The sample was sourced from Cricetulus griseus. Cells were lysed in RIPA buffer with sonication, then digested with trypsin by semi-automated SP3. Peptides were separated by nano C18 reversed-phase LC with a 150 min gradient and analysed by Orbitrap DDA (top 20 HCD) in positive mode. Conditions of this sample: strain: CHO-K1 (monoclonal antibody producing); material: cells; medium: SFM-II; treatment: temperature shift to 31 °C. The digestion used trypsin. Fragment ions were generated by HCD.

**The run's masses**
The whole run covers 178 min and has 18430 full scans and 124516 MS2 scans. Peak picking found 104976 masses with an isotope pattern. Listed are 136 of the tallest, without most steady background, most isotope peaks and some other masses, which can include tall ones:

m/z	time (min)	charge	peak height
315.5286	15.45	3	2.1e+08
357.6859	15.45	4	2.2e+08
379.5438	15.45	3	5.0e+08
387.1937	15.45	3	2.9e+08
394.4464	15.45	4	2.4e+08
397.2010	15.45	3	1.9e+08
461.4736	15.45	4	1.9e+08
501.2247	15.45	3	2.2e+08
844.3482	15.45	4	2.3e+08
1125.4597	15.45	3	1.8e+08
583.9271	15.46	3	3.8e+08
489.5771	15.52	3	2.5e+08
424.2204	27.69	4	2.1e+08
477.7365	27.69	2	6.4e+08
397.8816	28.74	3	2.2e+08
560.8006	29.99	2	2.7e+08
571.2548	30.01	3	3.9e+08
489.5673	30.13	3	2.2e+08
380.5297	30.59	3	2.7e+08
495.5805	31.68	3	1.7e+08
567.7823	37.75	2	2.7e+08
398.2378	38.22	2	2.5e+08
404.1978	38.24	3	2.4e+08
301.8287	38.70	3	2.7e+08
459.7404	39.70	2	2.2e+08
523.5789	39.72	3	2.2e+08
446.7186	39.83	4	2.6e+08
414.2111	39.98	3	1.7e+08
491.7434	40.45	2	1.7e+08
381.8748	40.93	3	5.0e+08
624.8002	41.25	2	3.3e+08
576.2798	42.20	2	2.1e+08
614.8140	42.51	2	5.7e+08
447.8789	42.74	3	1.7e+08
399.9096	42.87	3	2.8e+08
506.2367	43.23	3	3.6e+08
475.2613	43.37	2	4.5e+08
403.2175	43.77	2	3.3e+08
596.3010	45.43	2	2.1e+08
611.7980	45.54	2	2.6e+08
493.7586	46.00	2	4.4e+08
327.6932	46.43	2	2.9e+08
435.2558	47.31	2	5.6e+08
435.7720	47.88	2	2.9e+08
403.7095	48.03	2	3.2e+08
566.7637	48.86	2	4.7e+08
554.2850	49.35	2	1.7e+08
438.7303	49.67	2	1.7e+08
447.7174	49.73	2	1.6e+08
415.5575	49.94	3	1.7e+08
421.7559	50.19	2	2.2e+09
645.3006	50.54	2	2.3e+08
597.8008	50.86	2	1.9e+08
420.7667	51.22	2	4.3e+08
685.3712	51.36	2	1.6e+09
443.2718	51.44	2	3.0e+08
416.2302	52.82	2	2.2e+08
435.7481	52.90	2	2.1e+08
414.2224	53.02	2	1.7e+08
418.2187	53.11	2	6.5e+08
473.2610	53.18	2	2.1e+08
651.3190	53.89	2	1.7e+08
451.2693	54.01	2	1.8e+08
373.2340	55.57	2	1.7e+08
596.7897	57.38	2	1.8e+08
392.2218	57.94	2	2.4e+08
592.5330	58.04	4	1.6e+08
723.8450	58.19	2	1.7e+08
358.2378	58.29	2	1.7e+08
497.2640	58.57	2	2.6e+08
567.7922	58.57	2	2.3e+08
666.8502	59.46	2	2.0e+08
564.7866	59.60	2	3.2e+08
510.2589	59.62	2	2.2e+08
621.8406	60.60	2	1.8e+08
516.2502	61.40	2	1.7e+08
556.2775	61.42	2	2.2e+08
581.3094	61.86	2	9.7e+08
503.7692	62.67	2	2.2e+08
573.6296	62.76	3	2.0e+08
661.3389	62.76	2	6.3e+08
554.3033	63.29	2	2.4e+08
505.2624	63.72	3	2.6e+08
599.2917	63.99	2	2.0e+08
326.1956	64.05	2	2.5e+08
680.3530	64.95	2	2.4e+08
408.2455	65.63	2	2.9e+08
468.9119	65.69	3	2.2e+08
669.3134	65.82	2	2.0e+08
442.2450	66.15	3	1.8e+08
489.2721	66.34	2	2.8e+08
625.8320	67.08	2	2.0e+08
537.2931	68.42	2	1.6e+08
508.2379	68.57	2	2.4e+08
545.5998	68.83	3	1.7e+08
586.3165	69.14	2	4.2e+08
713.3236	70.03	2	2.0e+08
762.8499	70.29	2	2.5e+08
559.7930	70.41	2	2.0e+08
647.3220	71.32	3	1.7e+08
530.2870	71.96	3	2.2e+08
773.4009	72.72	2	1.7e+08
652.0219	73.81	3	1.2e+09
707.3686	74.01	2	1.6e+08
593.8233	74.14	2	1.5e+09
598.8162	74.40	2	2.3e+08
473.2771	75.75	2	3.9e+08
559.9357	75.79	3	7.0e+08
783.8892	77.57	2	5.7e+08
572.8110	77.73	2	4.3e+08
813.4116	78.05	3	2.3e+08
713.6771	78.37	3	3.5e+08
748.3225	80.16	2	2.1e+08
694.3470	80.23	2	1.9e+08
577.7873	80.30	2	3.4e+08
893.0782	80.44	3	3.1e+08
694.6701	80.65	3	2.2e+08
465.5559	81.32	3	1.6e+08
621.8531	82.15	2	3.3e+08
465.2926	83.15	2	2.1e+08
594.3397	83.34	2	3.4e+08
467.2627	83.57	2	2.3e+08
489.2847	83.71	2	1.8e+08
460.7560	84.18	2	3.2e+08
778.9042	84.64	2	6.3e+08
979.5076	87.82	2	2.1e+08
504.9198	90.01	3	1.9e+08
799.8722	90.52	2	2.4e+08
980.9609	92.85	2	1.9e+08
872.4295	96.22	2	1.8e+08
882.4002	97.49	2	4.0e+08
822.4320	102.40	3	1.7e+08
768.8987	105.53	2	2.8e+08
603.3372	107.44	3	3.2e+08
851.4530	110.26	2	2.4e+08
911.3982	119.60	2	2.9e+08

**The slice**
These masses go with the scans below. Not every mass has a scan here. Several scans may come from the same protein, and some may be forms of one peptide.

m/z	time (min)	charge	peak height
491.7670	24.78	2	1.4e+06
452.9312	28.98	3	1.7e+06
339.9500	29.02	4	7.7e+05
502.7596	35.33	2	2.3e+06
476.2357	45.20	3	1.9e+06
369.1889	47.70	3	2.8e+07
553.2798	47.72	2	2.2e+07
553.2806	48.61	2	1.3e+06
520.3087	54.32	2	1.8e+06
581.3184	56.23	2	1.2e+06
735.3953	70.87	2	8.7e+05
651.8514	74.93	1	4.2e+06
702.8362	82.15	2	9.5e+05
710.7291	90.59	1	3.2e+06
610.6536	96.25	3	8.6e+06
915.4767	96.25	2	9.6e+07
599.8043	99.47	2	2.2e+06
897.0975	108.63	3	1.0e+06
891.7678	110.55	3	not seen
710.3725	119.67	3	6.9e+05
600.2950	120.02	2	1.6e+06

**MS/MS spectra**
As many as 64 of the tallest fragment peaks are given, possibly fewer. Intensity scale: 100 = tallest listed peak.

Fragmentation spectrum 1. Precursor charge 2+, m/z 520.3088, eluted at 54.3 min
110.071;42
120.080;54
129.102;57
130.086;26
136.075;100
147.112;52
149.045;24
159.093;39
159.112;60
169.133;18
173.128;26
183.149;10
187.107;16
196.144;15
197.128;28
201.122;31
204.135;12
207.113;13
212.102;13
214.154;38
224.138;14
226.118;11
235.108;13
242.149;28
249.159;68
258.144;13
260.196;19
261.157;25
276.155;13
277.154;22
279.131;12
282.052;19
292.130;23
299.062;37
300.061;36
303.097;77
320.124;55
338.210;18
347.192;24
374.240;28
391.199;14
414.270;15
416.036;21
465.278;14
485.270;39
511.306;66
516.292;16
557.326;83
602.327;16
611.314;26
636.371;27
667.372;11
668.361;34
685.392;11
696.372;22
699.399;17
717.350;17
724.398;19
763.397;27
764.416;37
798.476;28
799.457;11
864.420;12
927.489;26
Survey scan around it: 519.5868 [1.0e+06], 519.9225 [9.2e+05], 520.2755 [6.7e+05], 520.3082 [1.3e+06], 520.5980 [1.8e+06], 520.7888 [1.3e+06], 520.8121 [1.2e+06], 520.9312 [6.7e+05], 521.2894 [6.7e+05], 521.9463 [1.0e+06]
Call: QLIQPIAEK - near certain
Fragment assignments: 557.326 = y5, 511.306 = precursor-18(2+), 129.102 = y1-18, 147.112 = y1, 214.154 = a2, 668.361 = y6-17, 242.149 = b2, 798.476 = y7, 130.086 = y1-17, 347.192 = y3, 338.210 = b3-17, 224.138 = b2-18, 465.278 = b4-18, 276.155 = y2, 258.144 = y2-18, 667.372 = y6-18, 685.392 = y6
Likely also present: KGEGLPNFDNNNIK (3+), giving 260.196 = y2, 374.240 = y3, 485.270 = b5, 602.327 = y5, 717.350 = y6, 864.420 = y7

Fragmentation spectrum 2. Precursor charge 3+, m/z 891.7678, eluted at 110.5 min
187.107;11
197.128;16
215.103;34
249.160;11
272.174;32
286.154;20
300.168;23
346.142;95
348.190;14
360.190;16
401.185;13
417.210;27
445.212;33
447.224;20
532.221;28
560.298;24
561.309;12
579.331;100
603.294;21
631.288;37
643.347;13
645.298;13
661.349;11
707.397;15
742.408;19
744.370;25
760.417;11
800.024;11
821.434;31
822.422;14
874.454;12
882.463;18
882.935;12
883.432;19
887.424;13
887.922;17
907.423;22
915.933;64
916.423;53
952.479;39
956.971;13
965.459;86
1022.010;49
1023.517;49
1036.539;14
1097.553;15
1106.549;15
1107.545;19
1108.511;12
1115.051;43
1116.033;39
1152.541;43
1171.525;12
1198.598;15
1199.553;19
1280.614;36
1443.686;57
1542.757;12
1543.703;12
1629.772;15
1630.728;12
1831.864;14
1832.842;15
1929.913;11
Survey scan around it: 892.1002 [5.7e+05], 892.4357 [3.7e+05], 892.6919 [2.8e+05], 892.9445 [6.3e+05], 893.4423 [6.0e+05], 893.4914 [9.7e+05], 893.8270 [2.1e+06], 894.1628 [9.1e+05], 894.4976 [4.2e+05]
Call: VDMVWIVGGSSVYKEAMNQPGHLR - very likely
Fragment assignments: 579.331 = y5, 346.142 = b3, 915.933 = y17(2+), 1443.686 = y12, 1022.010 = y19(2+), 1023.517 = y9, 1115.051 = y20(2+), 1152.541 = y10, 952.479 = y8, 1116.033 = b21-18(2+), 631.288 = b5, 215.103 = b2, 445.212 = b4, 272.174 = internal WI-28, 821.434 = y7, 532.221 = internal DMVW, 744.370 = b6, 300.168 = internal WI, 907.423 = y17-17(2+), 603.294 = a5, 286.154 = internal VW, 882.463 = b8-18, 887.922 = y16(2+) iso1, 707.397 = y6, 1106.549 = y20-17(2+), 956.971 = y18-17(2+), 887.424 = y16(2+), 1542.757 = y13, 1929.913 = y18, 187.107 = a2

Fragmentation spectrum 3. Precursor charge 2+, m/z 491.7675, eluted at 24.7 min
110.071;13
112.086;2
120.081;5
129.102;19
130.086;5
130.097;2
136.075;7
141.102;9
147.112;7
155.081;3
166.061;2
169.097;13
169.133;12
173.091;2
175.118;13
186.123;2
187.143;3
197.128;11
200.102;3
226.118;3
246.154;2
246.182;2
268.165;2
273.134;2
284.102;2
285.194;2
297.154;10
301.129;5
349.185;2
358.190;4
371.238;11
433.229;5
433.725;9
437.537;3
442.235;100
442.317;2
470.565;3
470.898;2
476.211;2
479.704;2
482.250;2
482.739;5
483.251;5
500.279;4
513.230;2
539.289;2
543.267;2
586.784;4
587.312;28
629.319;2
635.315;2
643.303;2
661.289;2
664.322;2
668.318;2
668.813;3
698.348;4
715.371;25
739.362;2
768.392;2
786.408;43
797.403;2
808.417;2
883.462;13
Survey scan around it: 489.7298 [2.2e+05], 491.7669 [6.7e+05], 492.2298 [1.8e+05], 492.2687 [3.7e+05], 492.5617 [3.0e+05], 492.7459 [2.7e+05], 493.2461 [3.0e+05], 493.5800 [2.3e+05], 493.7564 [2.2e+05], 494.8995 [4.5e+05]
Call: VPAQSEPVR - near certain
Fragment assignments: 442.235 = y8(2+), 786.408 = y7, 587.312 = y5, 715.371 = y6, 169.097 = internal PA, 883.462 = y8, 175.118 = y1, 169.133 = a2, 197.128 = b2, 371.238 = y3, 297.154 = internal PAQ, 141.102 = internal PA-28, 433.725 = y8-17(2+), 483.251 = b5, 433.229 = y8-18(2+), 698.348 = y6-17, 500.279 = y4, 358.190 = y6(2+), 200.102 = internal AQ, 349.185 = y6-18(2+), 268.165 = b3, 513.230 = internal PAQSE, 808.417 = b8, 112.086 = immonium R-17, 768.392 = y7-18

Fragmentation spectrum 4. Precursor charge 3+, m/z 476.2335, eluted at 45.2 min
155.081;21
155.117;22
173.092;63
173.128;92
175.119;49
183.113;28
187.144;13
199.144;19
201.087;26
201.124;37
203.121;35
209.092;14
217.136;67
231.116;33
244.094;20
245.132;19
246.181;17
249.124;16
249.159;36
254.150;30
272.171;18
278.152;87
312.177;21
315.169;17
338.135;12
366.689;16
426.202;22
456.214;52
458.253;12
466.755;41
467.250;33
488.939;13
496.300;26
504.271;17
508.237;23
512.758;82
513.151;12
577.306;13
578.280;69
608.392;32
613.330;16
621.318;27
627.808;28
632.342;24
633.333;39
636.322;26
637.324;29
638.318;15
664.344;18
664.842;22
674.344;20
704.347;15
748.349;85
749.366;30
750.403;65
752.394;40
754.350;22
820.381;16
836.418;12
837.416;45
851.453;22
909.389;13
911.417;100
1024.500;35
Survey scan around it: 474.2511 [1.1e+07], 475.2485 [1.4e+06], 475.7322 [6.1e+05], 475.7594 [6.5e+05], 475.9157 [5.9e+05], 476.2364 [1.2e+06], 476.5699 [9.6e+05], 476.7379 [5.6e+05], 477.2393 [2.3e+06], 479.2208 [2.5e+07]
Call: ATVMLYDDTNKR - near certain
Fragment assignments: 911.417 = y7, 748.349 = y6, 512.758 = y8(2+), 578.280 = y9(2+), 173.092 = b2, 456.214 = y7(2+), 175.119 = y1, 633.333 = y5, 1024.500 = y8, 254.150 = b3-18, 627.808 = y10(2+), 155.081 = b2-18, 909.389 = b8

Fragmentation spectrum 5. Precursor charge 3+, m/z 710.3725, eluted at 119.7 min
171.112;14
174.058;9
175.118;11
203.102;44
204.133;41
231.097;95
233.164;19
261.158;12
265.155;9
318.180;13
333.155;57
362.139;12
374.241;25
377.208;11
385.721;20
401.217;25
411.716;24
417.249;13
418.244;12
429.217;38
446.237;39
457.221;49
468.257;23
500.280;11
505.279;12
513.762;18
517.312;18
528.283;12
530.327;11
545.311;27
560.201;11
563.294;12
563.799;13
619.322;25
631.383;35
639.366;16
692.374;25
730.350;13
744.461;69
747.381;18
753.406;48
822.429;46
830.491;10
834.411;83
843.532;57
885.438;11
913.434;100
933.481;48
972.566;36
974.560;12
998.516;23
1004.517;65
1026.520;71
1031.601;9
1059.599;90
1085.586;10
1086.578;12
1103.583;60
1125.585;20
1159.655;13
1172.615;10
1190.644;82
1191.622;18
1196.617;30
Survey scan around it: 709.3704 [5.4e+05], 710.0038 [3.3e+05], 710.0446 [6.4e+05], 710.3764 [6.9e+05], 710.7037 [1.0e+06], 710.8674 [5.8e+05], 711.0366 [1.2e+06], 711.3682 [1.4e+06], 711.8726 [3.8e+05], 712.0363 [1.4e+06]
Call: [Acetyl]-MVRPLNC[Carbamidomethyl]IVAVSQNMGIGK - near certain
Fragment assignments: 913.434 = b7, 834.411 = y8, 1026.520 = b8, 1004.517 = y10, 1103.583 = y11, 457.221 = b7(2+), 933.481 = y9, 753.406 = b6, 204.133 = y2, 1196.617 = b10, 374.241 = y4, 619.322 = y6, 1125.585 = b9, 513.762 = b8(2+), 747.381 = y7, 639.366 = b5, 171.112 = internal VA, 730.350 = y7-17, 563.799 = b9(2+) iso1, 563.294 = b9(2+), 505.279 = y5, 377.208 = b6(2+), 885.438 = a7, 174.058 = b1

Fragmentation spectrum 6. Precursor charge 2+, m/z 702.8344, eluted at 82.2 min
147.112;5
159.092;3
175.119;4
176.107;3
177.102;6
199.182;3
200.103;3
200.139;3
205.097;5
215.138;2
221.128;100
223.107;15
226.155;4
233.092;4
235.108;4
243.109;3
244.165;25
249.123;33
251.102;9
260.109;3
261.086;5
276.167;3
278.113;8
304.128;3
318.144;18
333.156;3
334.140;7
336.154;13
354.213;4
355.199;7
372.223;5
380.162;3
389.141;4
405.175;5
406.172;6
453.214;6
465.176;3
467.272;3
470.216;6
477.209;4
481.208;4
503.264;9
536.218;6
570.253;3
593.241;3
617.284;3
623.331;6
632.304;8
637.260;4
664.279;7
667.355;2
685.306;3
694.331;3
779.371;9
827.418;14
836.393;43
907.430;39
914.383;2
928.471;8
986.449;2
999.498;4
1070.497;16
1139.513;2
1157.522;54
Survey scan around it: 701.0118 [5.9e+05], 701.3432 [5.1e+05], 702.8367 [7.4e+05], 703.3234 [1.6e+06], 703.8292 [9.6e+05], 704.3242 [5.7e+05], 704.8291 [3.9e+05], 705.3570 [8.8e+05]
Call: YNQATPIFHQW - very likely
Fragment assignments: 827.418 = y6, 278.113 = b2, 928.471 = y7, 470.216 = y3, 406.172 = b3, 261.086 = b2-17, 205.097 = y1, 999.498 = y8, 389.141 = b3-17, 477.209 = b4, 617.284 = y4, 159.092 = immonium W, 333.156 = y2, 694.331 = precursor-17(2+)

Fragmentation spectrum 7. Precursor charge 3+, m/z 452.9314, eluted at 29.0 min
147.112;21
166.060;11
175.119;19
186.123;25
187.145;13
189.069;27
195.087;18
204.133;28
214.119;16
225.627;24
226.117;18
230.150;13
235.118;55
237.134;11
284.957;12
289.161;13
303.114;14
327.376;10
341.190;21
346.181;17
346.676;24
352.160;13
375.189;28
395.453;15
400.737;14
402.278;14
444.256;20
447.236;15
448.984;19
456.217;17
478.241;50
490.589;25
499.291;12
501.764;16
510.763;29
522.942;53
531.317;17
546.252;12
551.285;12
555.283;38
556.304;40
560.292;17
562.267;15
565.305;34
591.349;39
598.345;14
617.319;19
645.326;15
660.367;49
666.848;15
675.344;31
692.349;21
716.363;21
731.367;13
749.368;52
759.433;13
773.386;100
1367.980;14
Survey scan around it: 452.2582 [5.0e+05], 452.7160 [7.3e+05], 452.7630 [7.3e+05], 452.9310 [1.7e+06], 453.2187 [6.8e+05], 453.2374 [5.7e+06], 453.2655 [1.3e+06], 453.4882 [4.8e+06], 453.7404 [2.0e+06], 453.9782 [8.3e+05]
Call: VKQELVEEVRK - very likely
Fragment assignments: 660.367 = y5, 556.304 = y9-18(2+), 565.305 = y9(2+), 147.112 = y1, 531.317 = y4, 402.278 = y3, 598.345 = b5, 759.433 = y6

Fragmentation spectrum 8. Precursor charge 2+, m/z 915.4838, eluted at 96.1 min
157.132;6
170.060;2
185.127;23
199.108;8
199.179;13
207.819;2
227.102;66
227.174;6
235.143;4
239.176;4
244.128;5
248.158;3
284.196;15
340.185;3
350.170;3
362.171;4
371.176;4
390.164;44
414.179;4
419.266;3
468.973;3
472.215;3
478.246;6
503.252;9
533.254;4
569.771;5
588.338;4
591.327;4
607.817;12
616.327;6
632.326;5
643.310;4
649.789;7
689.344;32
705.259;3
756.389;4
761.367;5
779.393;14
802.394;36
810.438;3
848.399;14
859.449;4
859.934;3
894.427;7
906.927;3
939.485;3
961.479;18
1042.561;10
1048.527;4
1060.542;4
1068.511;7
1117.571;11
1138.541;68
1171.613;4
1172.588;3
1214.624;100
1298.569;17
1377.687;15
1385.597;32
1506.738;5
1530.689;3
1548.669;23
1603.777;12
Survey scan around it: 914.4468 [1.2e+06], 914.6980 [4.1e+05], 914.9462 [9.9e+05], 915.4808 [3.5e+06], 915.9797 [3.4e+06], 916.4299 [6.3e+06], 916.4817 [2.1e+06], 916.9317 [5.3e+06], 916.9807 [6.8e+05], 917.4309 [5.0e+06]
Call: LLPEYPGVLSEVQEEK - very likely
Fragment assignments: 1214.624 = y11, 227.102 = internal PE, 390.164 = internal PEY, 802.394 = y14(2+), 689.344 = y12(2+), 961.479 = y8, 1377.687 = y12, 848.399 = y7, 199.179 = a2, 607.817 = y11(2+), 1603.777 = y14, 1117.571 = y10, 503.252 = internal LPEY, 199.108 = internal PE-28, 616.327 = b5, 227.174 = b2, 761.367 = y6, 632.326 = y5, 1506.738 = y13, 1060.542 = y9, 533.254 = y4, 588.338 = a5, 643.310 = internal PEYPGV, 340.185 = internal LPE
Likely also present: IAVYSC[Carbamidomethyl]PFDGMITETK (2+), giving 185.127 = b2, 248.158 = y2, 284.196 = b3, 478.246 = y4, 779.393 = y7, 894.427 = y8, 1138.541 = y10, 1298.569 = y11, 1385.597 = y12, 1548.669 = y13

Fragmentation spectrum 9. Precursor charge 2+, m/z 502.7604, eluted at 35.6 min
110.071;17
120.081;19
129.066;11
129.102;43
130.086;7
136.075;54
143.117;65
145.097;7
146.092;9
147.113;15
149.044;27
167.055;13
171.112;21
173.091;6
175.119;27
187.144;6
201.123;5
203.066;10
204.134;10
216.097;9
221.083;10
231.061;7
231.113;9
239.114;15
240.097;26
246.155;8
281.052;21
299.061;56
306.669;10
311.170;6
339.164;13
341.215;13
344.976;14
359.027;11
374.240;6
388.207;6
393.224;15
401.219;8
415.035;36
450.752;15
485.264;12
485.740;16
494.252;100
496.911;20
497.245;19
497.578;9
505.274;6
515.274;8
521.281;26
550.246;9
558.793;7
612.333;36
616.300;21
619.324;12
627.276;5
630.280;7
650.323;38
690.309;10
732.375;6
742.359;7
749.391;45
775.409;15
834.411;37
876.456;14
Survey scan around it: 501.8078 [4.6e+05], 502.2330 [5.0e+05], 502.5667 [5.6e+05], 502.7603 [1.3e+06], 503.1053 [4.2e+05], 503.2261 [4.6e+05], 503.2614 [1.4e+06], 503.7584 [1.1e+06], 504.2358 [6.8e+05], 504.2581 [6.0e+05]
Relative to scan 5, the neutral mass is about 1124.59 Da lighter. The peaks in common include scan 5's y2, y4, y5, y6 and y8.
Call: AVSQNMGIGK - very likely
Fragment assignments: 494.252 = precursor-17(2+), 143.117 = a2, 129.102 = y1-18, 834.411 = y8, 171.112 = b2, 147.113 = y1, 619.324 = y6, 204.134 = y2, 130.086 = y1-17, 374.240 = y4, 505.274 = y5

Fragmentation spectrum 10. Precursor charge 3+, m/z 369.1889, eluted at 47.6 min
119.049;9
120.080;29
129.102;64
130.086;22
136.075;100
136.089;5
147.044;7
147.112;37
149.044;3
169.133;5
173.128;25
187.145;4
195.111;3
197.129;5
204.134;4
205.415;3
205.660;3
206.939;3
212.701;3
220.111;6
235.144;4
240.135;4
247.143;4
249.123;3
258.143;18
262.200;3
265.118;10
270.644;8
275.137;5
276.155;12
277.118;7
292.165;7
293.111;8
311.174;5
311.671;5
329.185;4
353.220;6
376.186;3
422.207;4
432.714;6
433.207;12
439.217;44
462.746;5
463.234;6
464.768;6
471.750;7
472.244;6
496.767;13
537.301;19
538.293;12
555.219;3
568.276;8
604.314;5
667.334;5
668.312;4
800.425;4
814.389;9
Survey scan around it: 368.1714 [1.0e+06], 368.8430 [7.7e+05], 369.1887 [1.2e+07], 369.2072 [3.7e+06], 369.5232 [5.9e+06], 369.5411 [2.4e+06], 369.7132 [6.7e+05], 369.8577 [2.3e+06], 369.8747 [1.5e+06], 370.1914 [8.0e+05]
Call: YKFEVYEK - near certain
Fragment assignments: 136.075 = immonium Y, 129.102 = y1-18, 439.217 = y3, 147.112 = y1, 120.080 = immonium F, 130.086 = y1-17, 258.143 = y2-18, 276.155 = y2, 538.293 = y4, 265.118 = internal YE-28, 814.389 = y6, 293.111 = internal YE, 568.276 = b4, 292.165 = b2, 471.750 = y7(2+), 277.118 = internal FE, 463.234 = y7-17(2+), 220.111 = y3(2+), 275.137 = b2-17, 667.334 = b5, 462.746 = y7-18(2+), 422.207 = b3-17, 376.186 = internal FEV, 249.123 = internal FE-28

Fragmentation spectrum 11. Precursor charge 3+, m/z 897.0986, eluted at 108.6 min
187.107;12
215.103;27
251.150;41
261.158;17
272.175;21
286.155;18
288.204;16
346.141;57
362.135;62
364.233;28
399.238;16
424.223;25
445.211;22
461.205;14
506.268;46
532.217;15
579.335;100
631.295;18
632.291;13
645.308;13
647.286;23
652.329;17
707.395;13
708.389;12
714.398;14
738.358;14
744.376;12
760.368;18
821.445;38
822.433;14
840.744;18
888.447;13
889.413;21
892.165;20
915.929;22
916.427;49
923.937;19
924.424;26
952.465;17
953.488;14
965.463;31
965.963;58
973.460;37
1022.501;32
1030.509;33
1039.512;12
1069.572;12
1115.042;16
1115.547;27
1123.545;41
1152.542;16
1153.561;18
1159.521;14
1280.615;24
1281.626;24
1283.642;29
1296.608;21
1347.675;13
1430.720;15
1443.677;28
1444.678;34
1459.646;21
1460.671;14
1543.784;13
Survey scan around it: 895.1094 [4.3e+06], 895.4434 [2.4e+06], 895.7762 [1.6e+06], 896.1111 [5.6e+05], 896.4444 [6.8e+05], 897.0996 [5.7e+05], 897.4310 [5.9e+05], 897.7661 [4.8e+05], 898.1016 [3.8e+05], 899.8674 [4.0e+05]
Relative to scan 2, the neutral mass is about 15.99 Da heavier. The peaks in common include scan 2's b2, b3, b4, b5, b6, y5, y6 and y7. Shifted by that mass: that scan's y9 to 1039.512.
Call: VDMVWIVGGSSVYKEAM[Oxidation]NQPGHLR - likely or VDM[Oxidation]VWIVGGSSVYKEAMNQPGHLR - long shot
The doubt is over which residue is modified.
Fragment assignments, assuming the first: 579.335 = y5, 346.141 = b3, 821.445 = y7, 215.103 = b2, 445.211 = b4, 631.295 = b5, 288.204 = y2, 399.238 = internal VWI, 707.395 = y6, 187.107 = a2, 1039.512 = y9, 744.376 = b6

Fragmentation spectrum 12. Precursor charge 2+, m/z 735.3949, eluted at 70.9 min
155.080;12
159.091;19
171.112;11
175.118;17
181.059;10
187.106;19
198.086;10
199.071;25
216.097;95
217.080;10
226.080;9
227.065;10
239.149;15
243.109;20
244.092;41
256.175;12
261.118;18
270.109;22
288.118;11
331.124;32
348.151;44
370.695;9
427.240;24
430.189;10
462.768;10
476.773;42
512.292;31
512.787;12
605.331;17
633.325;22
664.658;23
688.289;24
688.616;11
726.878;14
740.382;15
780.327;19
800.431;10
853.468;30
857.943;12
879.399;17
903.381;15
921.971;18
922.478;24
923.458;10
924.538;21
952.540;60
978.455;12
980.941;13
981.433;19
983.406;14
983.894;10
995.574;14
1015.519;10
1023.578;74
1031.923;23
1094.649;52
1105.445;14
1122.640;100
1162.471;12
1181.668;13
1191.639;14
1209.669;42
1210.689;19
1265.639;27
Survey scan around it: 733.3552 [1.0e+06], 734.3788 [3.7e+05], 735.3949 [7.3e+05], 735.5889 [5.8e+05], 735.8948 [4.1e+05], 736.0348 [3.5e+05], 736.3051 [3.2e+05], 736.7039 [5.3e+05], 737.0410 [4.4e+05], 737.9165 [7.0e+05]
Call: VRPLNC[Carbamidomethyl]IVAVSQN - near certain
Fragment assignments: 1122.640 = b10, 216.097 = internal SQ, 1023.578 = b9, 952.540 = b8, 1094.649 = a10, 348.151 = y3, 476.773 = b8(2+), 1209.669 = b11, 244.092 = y2-17, 331.124 = y3-17, 512.292 = b9(2+), 853.468 = b7, 427.240 = b7(2+), 924.538 = a8, 243.109 = y2-18, 187.106 = internal VS, 261.118 = y2, 605.331 = b11(2+), 239.149 = b2-17, 740.382 = b6, 726.878 = precursor-17(2+), 995.574 = a9, 256.175 = b2, 171.112 = internal VA, 430.189 = y4-17, 198.086 = internal SQ-18, 370.695 = b6(2+)

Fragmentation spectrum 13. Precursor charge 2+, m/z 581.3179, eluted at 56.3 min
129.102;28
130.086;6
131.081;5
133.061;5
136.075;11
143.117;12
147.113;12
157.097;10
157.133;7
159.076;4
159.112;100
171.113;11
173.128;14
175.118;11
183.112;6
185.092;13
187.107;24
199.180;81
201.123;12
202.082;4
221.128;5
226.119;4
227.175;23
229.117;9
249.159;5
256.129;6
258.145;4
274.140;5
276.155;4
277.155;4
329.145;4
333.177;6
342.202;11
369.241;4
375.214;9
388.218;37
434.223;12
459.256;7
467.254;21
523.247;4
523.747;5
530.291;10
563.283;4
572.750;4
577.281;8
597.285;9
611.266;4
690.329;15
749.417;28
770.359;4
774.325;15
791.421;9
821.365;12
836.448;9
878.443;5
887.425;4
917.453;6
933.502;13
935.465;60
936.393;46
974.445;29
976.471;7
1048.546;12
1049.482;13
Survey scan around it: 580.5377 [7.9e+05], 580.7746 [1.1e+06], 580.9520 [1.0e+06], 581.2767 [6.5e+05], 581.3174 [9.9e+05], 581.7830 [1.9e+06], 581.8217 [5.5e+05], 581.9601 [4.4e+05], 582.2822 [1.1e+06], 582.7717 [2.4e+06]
Call: LLGSTLTAEEK - near certain
Fragment assignments: 199.180 = a2, 935.465 = y9, 129.102 = y1-18, 227.175 = b2, 147.113 = y1, 1048.546 = y10, 577.281 = y5, 917.453 = y9-18, 130.086 = y1-17, 878.443 = y8, 276.155 = y2, 258.145 = y2-18
Likely also present: ILDMC[Carbamidomethyl]AAPGSK (2+), giving 342.202 = b3, 388.218 = y4, 459.256 = y5, 530.291 = y6, 821.365 = y8, 936.393 = y9

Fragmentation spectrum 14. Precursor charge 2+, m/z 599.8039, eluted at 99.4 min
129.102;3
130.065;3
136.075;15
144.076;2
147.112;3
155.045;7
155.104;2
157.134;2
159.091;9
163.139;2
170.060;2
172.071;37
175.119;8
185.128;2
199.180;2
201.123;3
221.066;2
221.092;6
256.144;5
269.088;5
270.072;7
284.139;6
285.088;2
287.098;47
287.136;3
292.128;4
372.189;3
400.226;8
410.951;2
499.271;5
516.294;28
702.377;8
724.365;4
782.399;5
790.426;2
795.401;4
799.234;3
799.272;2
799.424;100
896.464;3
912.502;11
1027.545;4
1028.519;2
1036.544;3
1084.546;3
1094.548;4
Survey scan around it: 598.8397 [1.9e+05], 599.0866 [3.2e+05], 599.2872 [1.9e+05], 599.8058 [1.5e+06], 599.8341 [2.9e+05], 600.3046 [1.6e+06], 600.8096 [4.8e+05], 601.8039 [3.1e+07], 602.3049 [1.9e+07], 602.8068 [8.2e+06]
Call: NGDLPWPMLR - near certain
Fragment assignments: 799.424 = y6, 287.098 = b3, 172.071 = b2, 516.294 = y4, 912.502 = y7, 159.091 = immonium W, 702.377 = y5, 175.119 = y1, 155.045 = b2-17, 270.072 = b3-17, 284.139 = internal PW, 269.088 = b3-18, 782.399 = y6-17, 256.144 = internal PW-28, 499.271 = y4-17, 1027.545 = y8, 1084.546 = y9, 144.076 = a2

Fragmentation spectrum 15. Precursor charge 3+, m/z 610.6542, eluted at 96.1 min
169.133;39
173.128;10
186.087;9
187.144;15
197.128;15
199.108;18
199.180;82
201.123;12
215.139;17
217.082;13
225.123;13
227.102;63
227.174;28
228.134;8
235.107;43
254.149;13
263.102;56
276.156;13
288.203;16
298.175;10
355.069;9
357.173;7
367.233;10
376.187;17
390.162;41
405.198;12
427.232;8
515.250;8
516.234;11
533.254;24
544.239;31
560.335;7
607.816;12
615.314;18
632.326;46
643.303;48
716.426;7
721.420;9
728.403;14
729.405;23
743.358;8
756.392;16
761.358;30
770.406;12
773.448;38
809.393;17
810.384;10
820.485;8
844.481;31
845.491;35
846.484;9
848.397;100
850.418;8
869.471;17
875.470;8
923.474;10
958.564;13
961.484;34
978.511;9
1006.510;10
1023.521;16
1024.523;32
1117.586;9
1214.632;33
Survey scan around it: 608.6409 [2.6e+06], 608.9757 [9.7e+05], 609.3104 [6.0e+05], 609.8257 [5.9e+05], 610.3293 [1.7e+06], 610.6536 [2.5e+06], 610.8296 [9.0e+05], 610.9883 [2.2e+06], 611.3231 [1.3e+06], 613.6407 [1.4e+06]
Same neutral mass as scan 8, at another charge and at about the same time. The peaks in common include scan 8's y4, y5, y6, y7, y8, y10, y11 and y11(2+).
Call: LLPEYPGVLSEVQEEK - near certain
Fragment assignments: 848.397 = y7, 199.180 = a2, 643.303 = internal PEYPGV, 632.326 = y5, 390.162 = internal PEY, 961.484 = y8, 1214.632 = y11, 544.239 = internal PEYPG, 761.358 = y6, 227.174 = b2, 533.254 = y4, 869.471 = b8, 276.156 = y2, 254.149 = internal PGV, 770.406 = b7, 607.816 = y11(2+), 405.198 = y3, 516.234 = y4-17, 367.233 = internal PGVL, 1117.586 = y10, 850.418 = y15-17(2+), 743.358 = y6-18, 515.250 = y4-18

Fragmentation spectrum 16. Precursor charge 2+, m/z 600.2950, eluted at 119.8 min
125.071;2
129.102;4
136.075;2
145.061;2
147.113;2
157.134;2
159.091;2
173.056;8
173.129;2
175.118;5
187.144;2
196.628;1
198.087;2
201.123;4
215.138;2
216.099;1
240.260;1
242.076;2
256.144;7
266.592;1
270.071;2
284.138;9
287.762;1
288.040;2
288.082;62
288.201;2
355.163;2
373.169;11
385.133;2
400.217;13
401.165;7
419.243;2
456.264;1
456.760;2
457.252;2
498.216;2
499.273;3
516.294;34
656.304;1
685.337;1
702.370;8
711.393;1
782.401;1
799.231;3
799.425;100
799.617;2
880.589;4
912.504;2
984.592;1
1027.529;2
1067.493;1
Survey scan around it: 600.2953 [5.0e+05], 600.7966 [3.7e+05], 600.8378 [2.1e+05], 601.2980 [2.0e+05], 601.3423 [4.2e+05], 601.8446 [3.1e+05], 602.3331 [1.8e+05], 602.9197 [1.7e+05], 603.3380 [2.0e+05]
Compared with scan 14, the neutral mass is about 0.98 Da heavier. The peaks in common include scan 14's y1, y4, y5, y6, y7 and y8. Moved by the same mass: scan 14's b2 to 173.056, b3 to 288.082.
Call: N[Deamidated]GDLPWPMLR - near certain
Fragment assignments: 799.425 = y6, 288.082 = b3, 516.294 = y4, 400.217 = y6(2+), 373.169 = a4, 284.138 = internal PW, 702.370 = y5, 173.056 = b2, 401.165 = b4, 256.144 = internal PW-28, 175.118 = y1, 499.273 = y4-17, 159.091 = immonium W, 145.061 = a2, 912.504 = y7, 456.760 = y7(2+), 288.201 = y2, 419.243 = y3, 498.216 = b5, 270.071 = b3-18, 1027.529 = y8, 782.401 = y6-17, 685.337 = y5-17

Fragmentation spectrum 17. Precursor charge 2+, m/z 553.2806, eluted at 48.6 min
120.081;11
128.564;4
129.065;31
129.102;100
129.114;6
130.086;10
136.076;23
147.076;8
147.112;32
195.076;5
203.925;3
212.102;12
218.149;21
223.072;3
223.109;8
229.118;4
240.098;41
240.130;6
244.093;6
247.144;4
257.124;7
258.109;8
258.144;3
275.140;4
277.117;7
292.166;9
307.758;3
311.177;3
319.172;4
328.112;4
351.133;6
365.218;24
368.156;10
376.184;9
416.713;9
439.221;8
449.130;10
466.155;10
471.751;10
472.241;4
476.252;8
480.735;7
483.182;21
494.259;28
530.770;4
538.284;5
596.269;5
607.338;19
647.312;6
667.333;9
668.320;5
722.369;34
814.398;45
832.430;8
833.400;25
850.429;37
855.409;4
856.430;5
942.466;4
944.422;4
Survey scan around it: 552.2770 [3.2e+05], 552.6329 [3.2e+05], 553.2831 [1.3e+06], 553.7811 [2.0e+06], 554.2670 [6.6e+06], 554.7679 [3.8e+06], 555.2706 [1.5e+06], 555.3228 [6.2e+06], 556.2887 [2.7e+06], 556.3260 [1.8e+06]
The same neutral mass as scan 10, at another charge. Shared peaks include scan 10's b2, b5, y1, y3, y4, y6 and y7(2+).
Call: YKFEVYEK - near certain
Fragment assignments: 129.102 = y1-18, 814.398 = y6, 147.112 = y1, 136.076 = immonium Y, 120.081 = immonium F, 471.751 = y7(2+), 130.086 = y1-17, 667.333 = b5, 292.166 = b2, 376.184 = internal FEV, 439.221 = y3, 538.284 = y4, 275.140 = b2-17, 258.144 = y2-18
Likely also present: EQQDLEFAK (2+), giving 218.149 = y2, 258.109 = b2, 365.218 = y3, 494.259 = y4, 722.369 = y6, 850.429 = y7

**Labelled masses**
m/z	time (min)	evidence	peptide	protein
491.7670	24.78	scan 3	VPAQSEPVR	Vasp
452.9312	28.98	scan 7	VKQELVEEVRK	Vasp
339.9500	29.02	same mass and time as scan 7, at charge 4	VKQELVEEVRK	Vasp
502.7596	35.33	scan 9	AVSQNMGIGK	DHFR
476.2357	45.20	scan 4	ATVMLYDDTNKR	Vasp
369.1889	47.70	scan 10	YKFEVYEK	DHFR
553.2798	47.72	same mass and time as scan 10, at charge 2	YKFEVYEK	DHFR
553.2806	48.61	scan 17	YKFEVYEK	DHFR
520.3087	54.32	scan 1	QLIQPIAEK	Nxn
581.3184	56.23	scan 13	LLGSTLTAEEK	Actr5
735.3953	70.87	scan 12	VRPLNC[Carbamidomethyl]IVAVSQN	DHFR
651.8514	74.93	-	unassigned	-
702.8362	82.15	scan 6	YNQATPIFHQW	Vasp
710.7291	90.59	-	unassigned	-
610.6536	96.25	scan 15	LLPEYPGVLSEVQEEK	DHFR
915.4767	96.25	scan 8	LLPEYPGVLSEVQEEK	DHFR
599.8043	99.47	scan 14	NGDLPWPMLR	DHFR
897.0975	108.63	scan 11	VDMVWIVGGSSVYKEAM[Oxidation]NQPGHLR (site uncertain)	DHFR
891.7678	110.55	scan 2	VDMVWIVGGSSVYKEAMNQPGHLR	DHFR
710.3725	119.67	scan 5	[Acetyl]-MVRPLNC[Carbamidomethyl]IVAVSQNMGIGK	DHFR
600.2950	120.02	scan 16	N[Deamidated]GDLPWPMLR	DHFR

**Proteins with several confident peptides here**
- Scans 2, 5, 8, 9, 10, 11, 12, 14, 15, 16 and 17: 7 peptides of Dihydrofolate reductase (DHFR, Q2MH30). These scans cover residues 1-29, 110-133, 159-174 and 178-185 of its 187 residues.
- Scans 3, 4, 6 and 7: 4 peptides of Vasodilator-stimulated phosphoprotein (Vasp, A0A9J7JY26). These scans cover residues 11-22, 71-81, 294-302 and 342-352 of its 375 residues.